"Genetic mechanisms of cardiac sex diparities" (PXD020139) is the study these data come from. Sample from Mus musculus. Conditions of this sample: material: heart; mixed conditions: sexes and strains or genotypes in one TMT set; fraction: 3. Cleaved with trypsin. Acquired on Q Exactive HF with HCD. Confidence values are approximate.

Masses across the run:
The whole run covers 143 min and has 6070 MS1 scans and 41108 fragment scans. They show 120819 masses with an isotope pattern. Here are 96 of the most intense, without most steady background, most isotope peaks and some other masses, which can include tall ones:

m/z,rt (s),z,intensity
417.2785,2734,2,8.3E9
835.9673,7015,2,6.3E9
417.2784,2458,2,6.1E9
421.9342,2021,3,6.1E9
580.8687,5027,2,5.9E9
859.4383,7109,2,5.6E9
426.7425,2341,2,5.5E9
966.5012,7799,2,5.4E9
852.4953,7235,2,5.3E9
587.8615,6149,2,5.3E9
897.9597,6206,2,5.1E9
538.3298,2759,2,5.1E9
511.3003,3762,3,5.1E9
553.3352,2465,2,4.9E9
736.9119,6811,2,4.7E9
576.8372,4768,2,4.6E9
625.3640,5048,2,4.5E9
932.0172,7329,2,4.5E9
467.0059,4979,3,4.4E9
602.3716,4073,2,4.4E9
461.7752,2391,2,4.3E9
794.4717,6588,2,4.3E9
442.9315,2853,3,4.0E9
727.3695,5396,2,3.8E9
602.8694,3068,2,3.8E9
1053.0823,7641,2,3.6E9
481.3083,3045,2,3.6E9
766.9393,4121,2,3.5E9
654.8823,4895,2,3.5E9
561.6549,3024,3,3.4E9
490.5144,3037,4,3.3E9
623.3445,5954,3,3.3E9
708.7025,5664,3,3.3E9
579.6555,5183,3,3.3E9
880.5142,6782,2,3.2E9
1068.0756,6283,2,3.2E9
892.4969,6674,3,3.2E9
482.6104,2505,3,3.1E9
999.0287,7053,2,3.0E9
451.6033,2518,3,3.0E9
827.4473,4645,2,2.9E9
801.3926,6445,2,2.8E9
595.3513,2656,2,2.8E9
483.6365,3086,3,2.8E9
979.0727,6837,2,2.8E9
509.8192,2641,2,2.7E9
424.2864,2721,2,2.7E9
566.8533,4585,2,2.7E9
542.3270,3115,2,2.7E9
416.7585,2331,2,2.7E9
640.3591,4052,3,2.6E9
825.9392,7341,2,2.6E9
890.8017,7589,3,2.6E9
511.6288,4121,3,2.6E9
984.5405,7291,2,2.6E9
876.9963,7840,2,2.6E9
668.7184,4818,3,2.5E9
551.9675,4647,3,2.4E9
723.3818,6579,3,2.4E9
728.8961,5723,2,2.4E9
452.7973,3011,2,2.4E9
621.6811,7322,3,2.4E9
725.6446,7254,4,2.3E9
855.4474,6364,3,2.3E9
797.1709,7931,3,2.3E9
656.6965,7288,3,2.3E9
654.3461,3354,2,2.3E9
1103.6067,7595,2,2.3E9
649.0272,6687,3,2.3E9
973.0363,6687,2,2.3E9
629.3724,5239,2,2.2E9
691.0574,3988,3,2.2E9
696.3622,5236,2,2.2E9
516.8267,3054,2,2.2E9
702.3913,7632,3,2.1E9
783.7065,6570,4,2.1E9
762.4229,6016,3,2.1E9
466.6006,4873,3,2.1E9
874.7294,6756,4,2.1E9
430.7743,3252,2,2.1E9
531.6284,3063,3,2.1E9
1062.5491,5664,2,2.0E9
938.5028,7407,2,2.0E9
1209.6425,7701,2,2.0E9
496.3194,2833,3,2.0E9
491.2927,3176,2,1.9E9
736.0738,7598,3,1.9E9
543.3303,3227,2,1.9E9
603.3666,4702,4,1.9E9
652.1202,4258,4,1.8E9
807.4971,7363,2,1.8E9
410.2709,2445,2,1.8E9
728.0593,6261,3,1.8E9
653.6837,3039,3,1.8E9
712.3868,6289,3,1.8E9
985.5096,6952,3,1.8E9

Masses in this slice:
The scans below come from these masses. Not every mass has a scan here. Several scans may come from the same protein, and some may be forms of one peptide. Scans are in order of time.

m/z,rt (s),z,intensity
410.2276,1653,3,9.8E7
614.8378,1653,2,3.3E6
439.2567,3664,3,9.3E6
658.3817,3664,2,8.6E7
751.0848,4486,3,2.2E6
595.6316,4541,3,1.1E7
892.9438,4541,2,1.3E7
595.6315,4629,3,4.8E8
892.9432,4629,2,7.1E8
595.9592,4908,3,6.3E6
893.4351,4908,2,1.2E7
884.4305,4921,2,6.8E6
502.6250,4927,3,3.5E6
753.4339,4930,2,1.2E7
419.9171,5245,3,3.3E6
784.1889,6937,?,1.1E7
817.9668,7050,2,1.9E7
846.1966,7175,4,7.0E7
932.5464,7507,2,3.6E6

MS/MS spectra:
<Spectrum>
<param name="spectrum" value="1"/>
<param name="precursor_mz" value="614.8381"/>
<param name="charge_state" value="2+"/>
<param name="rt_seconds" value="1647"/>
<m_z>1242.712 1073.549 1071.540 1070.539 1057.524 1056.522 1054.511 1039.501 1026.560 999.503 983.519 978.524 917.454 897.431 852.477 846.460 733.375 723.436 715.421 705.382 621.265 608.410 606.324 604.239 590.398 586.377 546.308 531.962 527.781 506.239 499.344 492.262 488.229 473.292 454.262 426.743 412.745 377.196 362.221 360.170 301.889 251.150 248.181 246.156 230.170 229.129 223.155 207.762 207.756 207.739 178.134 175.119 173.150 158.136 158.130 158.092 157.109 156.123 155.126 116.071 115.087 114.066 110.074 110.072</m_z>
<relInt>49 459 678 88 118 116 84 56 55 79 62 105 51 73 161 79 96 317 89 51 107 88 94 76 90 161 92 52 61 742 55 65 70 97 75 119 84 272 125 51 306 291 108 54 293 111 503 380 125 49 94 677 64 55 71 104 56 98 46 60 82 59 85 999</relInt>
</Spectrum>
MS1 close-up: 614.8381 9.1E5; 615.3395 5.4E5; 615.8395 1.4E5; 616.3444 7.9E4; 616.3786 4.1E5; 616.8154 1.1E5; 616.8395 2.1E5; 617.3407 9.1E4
Annotation: [(110.072, "immonium H"), (157.109, "y1-H2O"), (158.092, "y1-NH3"), (175.119, "y1"), (223.155, "a2"), (229.129, "y2-NH3"), (230.170, "whole tag"), (246.156, "y2"), (251.150, "b2"), (360.170, "y3-NH3"), (362.221, "b4²⁺"), (377.196, "y3"), (426.743, "b5²⁺"), (473.292, "internal-K[TMT6plex]D"), (488.229, "y4-H2O"), (492.262, "b6²⁺"), (506.239, "y4"), (527.781, "b7²⁺"), (546.308, "y7²⁺"), (586.377, "internal-LK[TMT6plex]D"), (590.398, "b3-H2O"), (604.239, "y5-NH3"), (606.324, "prec-NH3²⁺"), (608.410, "b3"), (621.265, "y5"), (715.421, "internal-LK[TMT6plex]DE"), (723.436, "b4"), (733.375, "internal-K[TMT6plex]DEM"), (852.477, "b5"), (978.524, "y6"), (983.519, "b6")]
Best match: HLK[TMT6plex]DEMAR, probability 99%
From: Desmin (Des, P31001)

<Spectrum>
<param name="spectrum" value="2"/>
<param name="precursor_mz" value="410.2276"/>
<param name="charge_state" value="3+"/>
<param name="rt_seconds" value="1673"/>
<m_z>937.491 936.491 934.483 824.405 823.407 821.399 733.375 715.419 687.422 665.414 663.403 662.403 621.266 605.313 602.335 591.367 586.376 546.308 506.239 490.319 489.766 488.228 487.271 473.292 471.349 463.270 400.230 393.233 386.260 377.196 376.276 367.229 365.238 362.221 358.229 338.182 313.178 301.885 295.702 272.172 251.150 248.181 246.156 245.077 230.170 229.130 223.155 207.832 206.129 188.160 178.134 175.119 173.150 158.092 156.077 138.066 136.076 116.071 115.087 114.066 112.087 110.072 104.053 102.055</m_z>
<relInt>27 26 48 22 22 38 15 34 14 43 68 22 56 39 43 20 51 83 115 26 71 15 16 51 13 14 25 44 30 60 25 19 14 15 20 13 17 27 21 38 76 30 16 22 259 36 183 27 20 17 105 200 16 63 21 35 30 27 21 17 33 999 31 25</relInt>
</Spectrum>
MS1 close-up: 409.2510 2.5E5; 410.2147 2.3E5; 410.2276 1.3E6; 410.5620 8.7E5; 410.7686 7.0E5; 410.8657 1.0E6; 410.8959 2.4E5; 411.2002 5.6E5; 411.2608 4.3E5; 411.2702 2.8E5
Same neutral mass as scan 1, in a different charge state and at about the same time. Shared peaks include scan 1's b2, b4²⁺, y1, y2, y3, y4, y5 and y7²⁺.
Annotation: [(102.055, "immonium E"), (104.053, "immonium M"), (110.072, "immonium H"), (112.087, "immonium R-NH3"), (158.092, "y1-NH3"), (175.119, "y1"), (223.155, "a2"), (229.130, "y2-NH3"), (230.170, "whole tag"), (245.077, "internal-DE"), (246.156, "y2"), (251.150, "b2"), (295.702, "b3-H2O²⁺"), (362.221, "b4²⁺"), (377.196, "y3"), (471.349, "internal-LK[TMT6plex]"), (473.292, "internal-K[TMT6plex]D"), (488.228, "y4-H2O"), (489.766, "y6²⁺"), (506.239, "y4"), (546.308, "y7²⁺"), (586.376, "internal-LK[TMT6plex]D"), (602.335, "internal-K[TMT6plex]DE"), (621.266, "y5"), (715.419, "internal-LK[TMT6plex]DE"), (733.375, "internal-K[TMT6plex]DEM")]
Best match: HLK[TMT6plex]DEMAR, probability 99%
From: Desmin (Des, P31001)

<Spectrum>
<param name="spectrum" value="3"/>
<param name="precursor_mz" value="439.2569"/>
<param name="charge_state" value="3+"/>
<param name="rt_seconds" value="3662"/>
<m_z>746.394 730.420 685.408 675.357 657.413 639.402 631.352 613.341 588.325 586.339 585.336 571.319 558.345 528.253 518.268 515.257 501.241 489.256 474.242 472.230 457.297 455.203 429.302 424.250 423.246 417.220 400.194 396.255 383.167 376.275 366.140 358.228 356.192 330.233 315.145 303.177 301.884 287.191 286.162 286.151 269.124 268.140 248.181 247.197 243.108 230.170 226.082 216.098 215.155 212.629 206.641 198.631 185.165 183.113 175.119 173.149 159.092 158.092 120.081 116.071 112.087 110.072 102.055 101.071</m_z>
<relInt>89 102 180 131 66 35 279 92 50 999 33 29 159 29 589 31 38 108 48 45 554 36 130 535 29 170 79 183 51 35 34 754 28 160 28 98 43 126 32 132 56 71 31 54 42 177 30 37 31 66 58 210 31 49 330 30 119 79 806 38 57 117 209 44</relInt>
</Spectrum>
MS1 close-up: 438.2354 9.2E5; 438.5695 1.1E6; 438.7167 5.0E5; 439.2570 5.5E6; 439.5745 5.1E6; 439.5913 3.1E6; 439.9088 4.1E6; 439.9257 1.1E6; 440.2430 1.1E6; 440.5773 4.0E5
Annotation: [(101.071, "immonium Q"), (102.055, "immonium E"), (112.087, "immonium R-NH3"), (158.092, "y1-NH3"), (175.119, "y1"), (216.098, "internal-TN"), (230.170, "whole tag"), (243.108, "internal-NQ"), (286.151, "y2-NH3"), (303.177, "y2"), (330.233, "a1"), (358.228, "b1"), (400.194, "y3-NH3"), (417.220, "y3"), (429.302, "a2"), (457.297, "b2"), (501.241, "y4-NH3"), (518.268, "y4"), (558.345, "a3"), (586.339, "b3"), (613.341, "y5-H2O"), (631.352, "y5"), (657.413, "a4"), (685.408, "b4"), (730.420, "y6")]
Best match: [TMT6plex]-QVEVLTNQR, probability 99%
From: Desmin (Des, P31001)
Likely also present: [TMT6plex]-GHFASVWQR, charge 3, m/z 439.57; its peaks: b2 424.250, y3 489.256, b3 571.319, y4 588.325, y5 675.357, y6 746.394

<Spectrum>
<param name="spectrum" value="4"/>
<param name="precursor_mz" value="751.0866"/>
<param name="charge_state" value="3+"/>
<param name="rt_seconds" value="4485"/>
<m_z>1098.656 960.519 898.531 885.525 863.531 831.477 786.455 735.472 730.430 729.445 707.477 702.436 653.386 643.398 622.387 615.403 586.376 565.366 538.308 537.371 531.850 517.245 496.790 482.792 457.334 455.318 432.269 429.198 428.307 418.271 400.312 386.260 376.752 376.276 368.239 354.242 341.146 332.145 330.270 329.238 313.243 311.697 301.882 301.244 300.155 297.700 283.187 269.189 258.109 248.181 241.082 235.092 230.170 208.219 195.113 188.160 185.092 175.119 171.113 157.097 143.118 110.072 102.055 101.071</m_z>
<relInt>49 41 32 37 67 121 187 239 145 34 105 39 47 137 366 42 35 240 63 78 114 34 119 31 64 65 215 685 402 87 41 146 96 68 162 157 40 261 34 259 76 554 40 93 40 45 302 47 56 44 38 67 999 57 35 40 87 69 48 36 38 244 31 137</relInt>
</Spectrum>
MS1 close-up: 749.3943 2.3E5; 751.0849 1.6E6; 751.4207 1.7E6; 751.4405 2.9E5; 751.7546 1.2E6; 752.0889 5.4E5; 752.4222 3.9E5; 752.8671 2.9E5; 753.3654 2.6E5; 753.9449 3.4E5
Annotation: [(101.071, "immonium Q"), (102.055, "immonium E"), (110.072, "immonium H"), (143.118, "internal-GL-CO"), (157.097, "internal-PS-CO"), (171.113, "internal-GL"), (185.092, "internal-PS"), (195.113, "internal-PP"), (230.170, "whole tag"), (235.092, "y2"), (258.109, "internal-QE"), (283.187, "b3²⁺"), (301.244, "a1"), (311.697, "b4²⁺"), (329.238, "b1"), (332.145, "y3"), (368.239, "b5²⁺"), (400.312, "a2"), (428.307, "b2"), (429.198, "y4"), (432.269, "b6²⁺"), (455.318, "internal-K[TMT6plex]P"), (457.334, "internal-VK[TMT6plex]"), (496.790, "b7²⁺"), (537.371, "a3"), (538.308, "b8-H2O²⁺"), (565.366, "b3"), (586.376, "internal-EVK[TMT6plex]"), (622.387, "b4"), (643.398, "internal-GEVK[TMT6plex]"), (707.477, "a5"), (735.472, "b5"), (786.455, "y5"), (863.531, "b6"), (885.525, "y6")]
Best match: [TMT6plex]-VVHGLQETSGEVK[TMT6plex]PPSE, probability 99%
From: UPF0461 protein C5orf24 homolog (Q80X32)

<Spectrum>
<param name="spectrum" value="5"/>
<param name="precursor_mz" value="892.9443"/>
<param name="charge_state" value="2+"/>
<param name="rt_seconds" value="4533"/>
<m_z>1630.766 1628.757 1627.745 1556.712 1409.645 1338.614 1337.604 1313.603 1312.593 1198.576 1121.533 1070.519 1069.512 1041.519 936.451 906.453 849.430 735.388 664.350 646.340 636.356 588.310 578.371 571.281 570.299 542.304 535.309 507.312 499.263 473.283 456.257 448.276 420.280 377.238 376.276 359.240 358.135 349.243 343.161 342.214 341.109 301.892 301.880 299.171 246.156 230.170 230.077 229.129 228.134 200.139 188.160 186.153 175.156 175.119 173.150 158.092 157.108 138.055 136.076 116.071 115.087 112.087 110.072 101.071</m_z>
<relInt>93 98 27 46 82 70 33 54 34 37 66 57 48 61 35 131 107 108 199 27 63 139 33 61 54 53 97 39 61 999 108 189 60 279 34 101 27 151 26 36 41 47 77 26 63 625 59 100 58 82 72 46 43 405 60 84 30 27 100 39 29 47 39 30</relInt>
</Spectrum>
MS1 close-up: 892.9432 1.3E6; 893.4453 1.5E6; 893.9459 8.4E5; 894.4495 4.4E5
Annotation: [(101.071, "immonium Q"), (112.087, "immonium R-NH3"), (136.076, "immonium Y"), (157.108, "y1-H2O"), (158.092, "y1-NH3"), (175.119, "y1"), (200.139, "internal-NI-CO"), (228.134, "internal-NI"), (229.129, "y2-NH3"), (230.077, "internal-DN"), (230.170, "whole tag"), (246.156, "y2"), (299.171, "internal-NIA"), (342.214, "y3-NH3"), (343.161, "internal-DNI"), (349.243, "a1"), (358.135, "internal-QDN"), (359.240, "y3"), (377.238, "b1"), (420.280, "a2"), (448.276, "b2"), (456.257, "y4-NH3"), (473.283, "y4"), (507.312, "a3"), (535.309, "b3"), (570.299, "y5-H2O"), (571.281, "y5-NH3"), (588.310, "y5"), (636.356, "a4"), (646.340, "b4-H2O"), (664.350, "b4"), (735.388, "b5"), (849.430, "b6"), (906.453, "b7"), (936.451, "y8"), (1041.519, "a8"), (1069.512, "b8"), (1070.519, "b8 isotope"), (1121.533, "y10"), (1312.593, "b10"), (1337.604, "y12")]
Best match: [TMT6plex]-FASEANGYQDNIAR, probability 99%
From: Desmin (Des, P31001)

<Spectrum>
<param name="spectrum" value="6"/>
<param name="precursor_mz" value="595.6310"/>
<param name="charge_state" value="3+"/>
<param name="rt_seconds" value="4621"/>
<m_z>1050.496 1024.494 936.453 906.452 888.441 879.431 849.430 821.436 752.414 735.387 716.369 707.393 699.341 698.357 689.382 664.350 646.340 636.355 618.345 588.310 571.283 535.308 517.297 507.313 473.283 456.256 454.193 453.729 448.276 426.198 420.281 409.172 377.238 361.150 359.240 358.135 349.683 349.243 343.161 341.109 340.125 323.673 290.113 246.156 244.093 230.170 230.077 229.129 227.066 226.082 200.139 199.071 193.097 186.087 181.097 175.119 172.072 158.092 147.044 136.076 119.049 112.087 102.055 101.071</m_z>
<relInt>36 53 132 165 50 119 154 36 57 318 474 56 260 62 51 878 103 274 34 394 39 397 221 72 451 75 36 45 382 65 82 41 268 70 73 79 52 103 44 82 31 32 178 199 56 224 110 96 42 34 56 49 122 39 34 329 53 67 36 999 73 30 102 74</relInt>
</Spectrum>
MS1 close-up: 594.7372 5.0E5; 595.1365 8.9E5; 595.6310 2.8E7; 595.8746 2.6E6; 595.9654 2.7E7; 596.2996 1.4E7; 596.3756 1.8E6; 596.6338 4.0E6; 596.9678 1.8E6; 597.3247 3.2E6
Same neutral mass as scan 5, in a different charge state. Shared peaks include that scan's b6, b7, y1, y2, y3, y4, y5 and y8.
Annotation: [(101.071, "immonium Q"), (102.055, "immonium E"), (112.087, "immonium R-NH3"), (136.076, "immonium Y"), (158.092, "y1-NH3"), (172.072, "internal-NG"), (175.119, "y1"), (186.087, "internal-AN"), (229.129, "y2-NH3"), (230.077, "internal-DN"), (230.170, "whole tag"), (244.093, "internal-QD"), (246.156, "y2"), (343.161, "internal-DNI"), (349.243, "a1"), (349.683, "y6-H2O²⁺"), (358.135, "internal-QDN"), (359.240, "y3"), (377.238, "b1"), (420.281, "a2"), (448.276, "b2"), (456.256, "y4-NH3"), (473.283, "y4"), (507.313, "a3"), (517.297, "b3-H2O"), (535.308, "b3"), (571.283, "y5-NH3"), (588.310, "y5"), (636.355, "a4"), (646.340, "b4-H2O"), (664.350, "b4"), (698.357, "y6-H2O"), (699.341, "y6-NH3"), (707.393, "a5"), (716.369, "y6"), (735.387, "b5"), (821.436, "a6"), (849.430, "b6"), (879.431, "y7"), (888.441, "b7-H2O"), (906.452, "b7"), (936.453, "y8"), (1050.496, "y9")]
Best match: [TMT6plex]-FASEANGYQDNIAR, probability 99%
From: Desmin (Des, P31001)

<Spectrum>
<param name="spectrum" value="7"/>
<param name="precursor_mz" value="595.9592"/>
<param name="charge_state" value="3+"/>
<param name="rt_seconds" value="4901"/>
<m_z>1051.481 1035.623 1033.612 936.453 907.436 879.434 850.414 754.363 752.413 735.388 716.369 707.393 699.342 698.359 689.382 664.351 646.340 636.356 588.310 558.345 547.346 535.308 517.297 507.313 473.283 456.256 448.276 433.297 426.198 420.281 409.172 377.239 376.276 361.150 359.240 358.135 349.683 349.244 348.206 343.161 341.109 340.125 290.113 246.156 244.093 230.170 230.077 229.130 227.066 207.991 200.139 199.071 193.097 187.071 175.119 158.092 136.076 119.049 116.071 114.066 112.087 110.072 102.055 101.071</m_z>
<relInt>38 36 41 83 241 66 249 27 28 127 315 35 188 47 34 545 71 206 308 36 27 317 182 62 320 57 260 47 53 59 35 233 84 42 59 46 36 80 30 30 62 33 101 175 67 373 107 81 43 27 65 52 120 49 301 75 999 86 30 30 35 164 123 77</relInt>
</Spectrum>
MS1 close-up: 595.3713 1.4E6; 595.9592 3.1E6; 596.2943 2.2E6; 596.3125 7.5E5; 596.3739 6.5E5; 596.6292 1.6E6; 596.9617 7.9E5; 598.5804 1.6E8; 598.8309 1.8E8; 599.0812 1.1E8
Compared with scan 5, this peptide measures about 0.98 Da heavier. The peaks in common include that scan's b4, b5, y1, y2, y3, y4, y5 and y8. Moved by the same mass: that scan's b6 to 850.414, b7 to 907.436.
Annotation: [(101.071, "immonium Q"), (102.055, "immonium E"), (112.087, "immonium R-NH3"), (136.076, "immonium Y"), (158.092, "y1-NH3"), (175.119, "y1"), (187.071, "internal-AN[Deamidated]"), (229.130, "y2-NH3"), (230.077, "internal-DN"), (230.170, "whole tag"), (244.093, "internal-QD"), (246.156, "y2"), (343.161, "internal-DNI"), (349.244, "a1"), (349.683, "y6-H2O²⁺"), (358.135, "internal-QDN"), (359.240, "y3"), (377.239, "b1"), (420.281, "a2"), (448.276, "b2"), (456.256, "y4-NH3"), (473.283, "y4"), (507.313, "a3"), (517.297, "b3-H2O"), (535.308, "b3"), (588.310, "y5"), (636.356, "a4"), (646.340, "b4-H2O"), (664.351, "b4"), (698.359, "y6-H2O"), (699.342, "y6-NH3"), (707.393, "a5"), (716.369, "y6"), (735.388, "b5"), (850.414, "b6"), (879.434, "y7"), (907.436, "b7"), (936.453, "y8"), (1051.481, "y9")]
Best match: [TMT6plex]-FASEAN[Deamidated]GYQDNIAR, probability 99%
From: Desmin (Des, P31001)

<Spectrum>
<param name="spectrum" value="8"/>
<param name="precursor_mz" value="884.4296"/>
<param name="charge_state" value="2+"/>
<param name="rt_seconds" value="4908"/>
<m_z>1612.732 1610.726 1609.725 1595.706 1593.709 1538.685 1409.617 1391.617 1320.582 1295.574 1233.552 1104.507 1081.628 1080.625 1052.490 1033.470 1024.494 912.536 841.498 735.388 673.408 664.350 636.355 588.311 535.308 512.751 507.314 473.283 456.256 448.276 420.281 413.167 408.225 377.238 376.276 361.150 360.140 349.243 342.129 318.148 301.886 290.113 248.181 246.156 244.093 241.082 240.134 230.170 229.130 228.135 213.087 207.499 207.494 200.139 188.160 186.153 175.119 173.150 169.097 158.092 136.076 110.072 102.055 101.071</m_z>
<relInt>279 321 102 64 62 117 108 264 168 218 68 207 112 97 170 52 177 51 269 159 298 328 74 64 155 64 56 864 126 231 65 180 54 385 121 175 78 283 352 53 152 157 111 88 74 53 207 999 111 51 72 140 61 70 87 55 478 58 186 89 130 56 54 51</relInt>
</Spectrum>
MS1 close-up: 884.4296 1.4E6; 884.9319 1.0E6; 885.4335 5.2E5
Against scan 6, this peptide measures about 17.03 Da lighter. The peaks in common include scan 6's b2, b3, b4, b5, y1, y2, y4 and y5. Moved by the same mass: that scan's y9 to 1033.470.
Annotation: [(101.071, "immonium Q"), (102.055, "immonium E"), (136.076, "immonium Y"), (158.092, "y1-NH3"), (175.119, "y1"), (200.139, "internal-NI-CO"), (228.135, "internal-NI"), (229.130, "y2-NH3"), (230.170, "whole tag"), (244.093, "internal-QD"), (246.156, "y2"), (349.243, "a1"), (377.238, "b1"), (420.281, "a2"), (448.276, "b2"), (456.256, "y4-NH3"), (473.283, "y4"), (507.314, "a3"), (535.308, "b3"), (588.311, "y5"), (636.355, "a4"), (664.350, "b4"), (735.388, "b5"), (1024.494, "a8"), (1033.470, "y9"), (1052.490, "b8"), (1104.507, "y10"), (1233.552, "y11"), (1295.574, "b10"), (1320.582, "y12"), (1391.617, "y13"), (1409.617, "b11")]
Best match: [TMT6plex]-FASEAN[Ammonia-loss]GYQDNIAR, probability 70%
From: Desmin (Des, P31001), if the peptide is right

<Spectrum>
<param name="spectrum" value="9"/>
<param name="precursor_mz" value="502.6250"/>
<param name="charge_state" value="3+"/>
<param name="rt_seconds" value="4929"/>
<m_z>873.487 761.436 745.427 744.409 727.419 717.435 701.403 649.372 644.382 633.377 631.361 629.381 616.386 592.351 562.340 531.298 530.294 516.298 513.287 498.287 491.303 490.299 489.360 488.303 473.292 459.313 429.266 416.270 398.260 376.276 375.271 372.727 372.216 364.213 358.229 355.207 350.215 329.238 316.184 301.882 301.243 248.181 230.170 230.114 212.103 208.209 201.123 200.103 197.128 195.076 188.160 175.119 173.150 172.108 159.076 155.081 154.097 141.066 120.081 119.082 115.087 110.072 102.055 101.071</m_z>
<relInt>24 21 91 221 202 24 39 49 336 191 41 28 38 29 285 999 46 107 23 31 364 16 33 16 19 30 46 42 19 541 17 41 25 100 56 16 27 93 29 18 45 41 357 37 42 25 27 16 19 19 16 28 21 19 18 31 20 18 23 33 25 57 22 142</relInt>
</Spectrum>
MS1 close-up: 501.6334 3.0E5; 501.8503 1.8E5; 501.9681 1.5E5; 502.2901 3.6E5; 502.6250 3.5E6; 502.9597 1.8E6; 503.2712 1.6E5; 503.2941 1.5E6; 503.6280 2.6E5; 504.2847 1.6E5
Annotation: [(101.071, "immonium Q"), (172.108, "internal-QA-CO"), (200.103, "internal-QA"), (212.103, "internal-TQ-H2O"), (230.114, "internal-TQ"), (230.170, "whole tag"), (301.243, "a1"), (329.238, "b1"), (376.276, "y1"), (398.260, "b2-H2O"), (416.270, "b2"), (473.292, "y2-H2O"), (491.303, "y2"), (513.287, "b3-H2O"), (531.298, "b3"), (562.340, "y3"), (616.386, "a4"), (633.377, "y4"), (644.382, "b4"), (717.435, "a5"), (727.419, "b5-H2O"), (744.409, "y5-NH3"), (745.427, "b5"), (761.436, "y5"), (873.487, "b6")]
Best match: [TMT6plex]-VSDLTQAAN[Deamidated]K[TMT6plex], probability 99%
From: Desmin (Des, P31001)

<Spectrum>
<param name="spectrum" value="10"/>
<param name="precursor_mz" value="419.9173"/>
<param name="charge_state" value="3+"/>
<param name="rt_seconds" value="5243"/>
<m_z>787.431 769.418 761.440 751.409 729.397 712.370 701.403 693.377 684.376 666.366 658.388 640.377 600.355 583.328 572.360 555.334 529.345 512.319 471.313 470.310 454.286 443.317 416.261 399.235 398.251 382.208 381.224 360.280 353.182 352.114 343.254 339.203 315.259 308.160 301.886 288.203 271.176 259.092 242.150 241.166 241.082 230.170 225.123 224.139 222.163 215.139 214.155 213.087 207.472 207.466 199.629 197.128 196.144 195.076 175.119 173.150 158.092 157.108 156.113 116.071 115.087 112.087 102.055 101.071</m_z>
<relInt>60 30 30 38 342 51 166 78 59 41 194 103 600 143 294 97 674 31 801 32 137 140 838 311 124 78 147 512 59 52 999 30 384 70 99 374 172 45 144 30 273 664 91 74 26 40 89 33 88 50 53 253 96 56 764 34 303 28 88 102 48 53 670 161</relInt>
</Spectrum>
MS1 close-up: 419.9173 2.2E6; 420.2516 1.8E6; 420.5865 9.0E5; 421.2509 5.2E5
Annotation: [(101.071, "immonium Q"), (102.055, "immonium E"), (112.087, "immonium R-NH3"), (157.108, "y1-H2O"), (158.092, "y1-NH3"), (175.119, "y1"), (214.155, "internal-IQ-CO"), (230.170, "whole tag"), (241.082, "internal-EE-H2O"), (242.150, "internal-IQ"), (259.092, "internal-EE"), (271.176, "y2-NH3"), (288.203, "y2"), (315.259, "a1"), (343.254, "b1"), (398.251, "y3-H2O"), (399.235, "y3-NH3"), (416.261, "y3"), (443.317, "a2"), (454.286, "b2-NH3"), (471.313, "b2"), (512.319, "y4-NH3"), (529.345, "y4"), (572.360, "a3"), (583.328, "b3-NH3"), (600.355, "b3"), (640.377, "y5-H2O"), (658.388, "y5"), (701.403, "a4"), (712.370, "b4-NH3"), (729.397, "b4"), (769.418, "y6-H2O"), (787.431, "y6")]
Best match: [TMT6plex]-LQEEIQLR, probability 99%
From: Desmin (Des, P31001)

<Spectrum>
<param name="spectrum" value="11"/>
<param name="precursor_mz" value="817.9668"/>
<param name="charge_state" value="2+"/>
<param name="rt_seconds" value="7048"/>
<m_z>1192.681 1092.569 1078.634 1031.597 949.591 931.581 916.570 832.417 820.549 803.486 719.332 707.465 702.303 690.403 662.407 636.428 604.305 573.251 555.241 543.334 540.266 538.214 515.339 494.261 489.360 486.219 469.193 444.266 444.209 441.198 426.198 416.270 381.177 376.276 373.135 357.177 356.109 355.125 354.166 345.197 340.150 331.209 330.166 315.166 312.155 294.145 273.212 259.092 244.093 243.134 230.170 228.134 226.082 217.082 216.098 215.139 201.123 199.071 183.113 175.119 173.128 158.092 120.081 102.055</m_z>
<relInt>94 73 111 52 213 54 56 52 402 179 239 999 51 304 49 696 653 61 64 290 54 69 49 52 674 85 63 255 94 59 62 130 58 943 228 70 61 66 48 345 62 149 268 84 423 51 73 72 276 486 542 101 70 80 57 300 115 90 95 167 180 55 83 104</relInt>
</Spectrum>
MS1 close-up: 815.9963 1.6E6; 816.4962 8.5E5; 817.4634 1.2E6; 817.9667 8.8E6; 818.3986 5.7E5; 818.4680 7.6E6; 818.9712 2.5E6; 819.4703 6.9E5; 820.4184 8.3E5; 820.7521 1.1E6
Annotation: [(102.055, "immonium E"), (120.081, "immonium F"), (173.128, "internal-SL-CO"), (183.113, "internal-SL-H2O"), (199.071, "internal-ES-H2O"), (201.123, "internal-SL"), (215.139, "a2"), (216.098, "internal-NE-CO"), (217.082, "internal-ES"), (226.082, "internal-NE-H2O"), (228.134, "internal-LN"), (230.170, "whole tag"), (243.134, "b2"), (244.093, "internal-NE"), (259.092, "internal-EE"), (312.155, "b3-H2O"), (315.166, "internal-SLN"), (330.166, "b3"), (355.125, "internal-NEE-H2O"), (357.177, "internal-LNE"), (373.135, "internal-NEE"), (376.276, "y1"), (444.209, "internal-ESLN"), (486.219, "internal-LNEE"), (489.360, "y2"), (540.266, "b5-NH3"), (636.428, "y3"), (707.465, "y4"), (820.549, "y5"), (931.581, "y6-H2O"), (949.591, "y6"), (1078.634, "y7"), (1192.681, "y8")]
Best match: IESLNEEIAFLK[TMT6plex], probability 99%
From: Desmin (Des, P31001)

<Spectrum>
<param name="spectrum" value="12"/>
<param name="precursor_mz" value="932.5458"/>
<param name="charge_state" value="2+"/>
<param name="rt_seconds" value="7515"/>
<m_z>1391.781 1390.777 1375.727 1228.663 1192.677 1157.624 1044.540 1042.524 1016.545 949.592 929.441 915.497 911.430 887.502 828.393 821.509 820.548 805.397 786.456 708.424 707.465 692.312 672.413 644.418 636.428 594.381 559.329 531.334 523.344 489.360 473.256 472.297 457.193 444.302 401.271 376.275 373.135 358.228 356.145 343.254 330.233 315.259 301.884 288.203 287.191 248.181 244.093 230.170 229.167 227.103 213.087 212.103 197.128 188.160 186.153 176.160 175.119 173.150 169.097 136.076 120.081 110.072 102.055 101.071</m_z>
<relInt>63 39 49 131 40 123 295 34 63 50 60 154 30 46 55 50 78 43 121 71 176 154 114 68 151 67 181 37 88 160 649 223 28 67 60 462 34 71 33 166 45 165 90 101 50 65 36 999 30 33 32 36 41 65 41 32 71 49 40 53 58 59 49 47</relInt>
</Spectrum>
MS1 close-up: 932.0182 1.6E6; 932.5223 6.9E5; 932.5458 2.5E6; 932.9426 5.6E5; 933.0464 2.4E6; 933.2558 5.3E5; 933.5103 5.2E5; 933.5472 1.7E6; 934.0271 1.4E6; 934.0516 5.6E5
Against scan 11, the neutral mass is about 229.16 Da heavier. Shared peaks include scan 11's y1, y2, y3, y4, y5, y6 and y8. Shifted by that mass: that scan's b2 to 472.297, b3 to 559.329.
Annotation: [(102.055, "immonium E"), (120.081, "immonium F"), (230.170, "whole tag"), (244.093, "internal-NE"), (315.259, "a1"), (343.254, "b1"), (373.135, "internal-NEE"), (376.275, "y1"), (444.302, "a2"), (472.297, "b2"), (489.360, "y2"), (531.334, "a3"), (559.329, "b3"), (636.428, "y3"), (644.418, "a4"), (672.413, "b4"), (707.465, "y4"), (786.456, "b5"), (820.548, "y5"), (887.502, "a6"), (915.497, "b6"), (949.592, "y6"), (1016.545, "a7"), (1044.540, "b7"), (1157.624, "b8"), (1192.677, "y8"), (1228.663, "b9"), (1375.727, "b10")]
Best match: [TMT6plex]-IESLNEEIAFLK[TMT6plex], probability 99%
From: Desmin (Des, P31001)
Likely also present: [TMT6plex]-GADPEETILNAFK[TMT6plex], charge 2, m/z 932.02; its peaks: b2 358.228, b3 473.256, y2 523.344, y3 594.381, y4 708.424, y5 821.509, b6 828.393, b7 929.441, b8 1042.524, y10 1390.777

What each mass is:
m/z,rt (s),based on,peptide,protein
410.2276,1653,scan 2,HLK[TMT6plex]DEMAR,Des
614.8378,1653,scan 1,HLK[TMT6plex]DEMAR,Des
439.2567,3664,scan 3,[TMT6plex]-QVEVLTNQR,Des
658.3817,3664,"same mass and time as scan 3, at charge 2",[TMT6plex]-QVEVLTNQR,Des
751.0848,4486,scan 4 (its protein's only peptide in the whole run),[TMT6plex]-VVHGLQETSGEVK[TMT6plex]PPSE,UPF0461 protein C5orf24 homolog (Q80X32) (rests on one peptide)
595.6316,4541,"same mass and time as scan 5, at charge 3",[TMT6plex]-FASEANGYQDNIAR,Des
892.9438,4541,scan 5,[TMT6plex]-FASEANGYQDNIAR,Des
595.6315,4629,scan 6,[TMT6plex]-FASEANGYQDNIAR,Des
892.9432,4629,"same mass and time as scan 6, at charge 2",[TMT6plex]-FASEANGYQDNIAR,Des
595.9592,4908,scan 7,[TMT6plex]-FASEAN[Deamidated]GYQDNIAR,Des
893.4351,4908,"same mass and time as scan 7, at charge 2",[TMT6plex]-FASEAN[Deamidated]GYQDNIAR,Des
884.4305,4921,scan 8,[TMT6plex]-FASEAN[Ammonia-loss]GYQDNIAR (uncertain),"Des, if the peptide is right"
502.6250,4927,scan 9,[TMT6plex]-VSDLTQAAN[Deamidated]K[TMT6plex],Des
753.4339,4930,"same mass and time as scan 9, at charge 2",[TMT6plex]-VSDLTQAAN[Deamidated]K[TMT6plex],Des
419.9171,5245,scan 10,[TMT6plex]-LQEEIQLR,Des
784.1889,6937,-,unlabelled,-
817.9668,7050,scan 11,IESLNEEIAFLK[TMT6plex],Des
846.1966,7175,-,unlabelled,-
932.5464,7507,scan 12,[TMT6plex]-IESLNEEIAFLK[TMT6plex],Des

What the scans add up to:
- Scans 1, 2, 3, 5, 6, 7, 9, 10, 11 and 12: 6 peptides of Desmin (Des, P31001). These scans cover residues 164-172, 193-200, 228-239, 299-308, 355-368 and 375-382 of its 469 residues. Scan 8 may belong here too.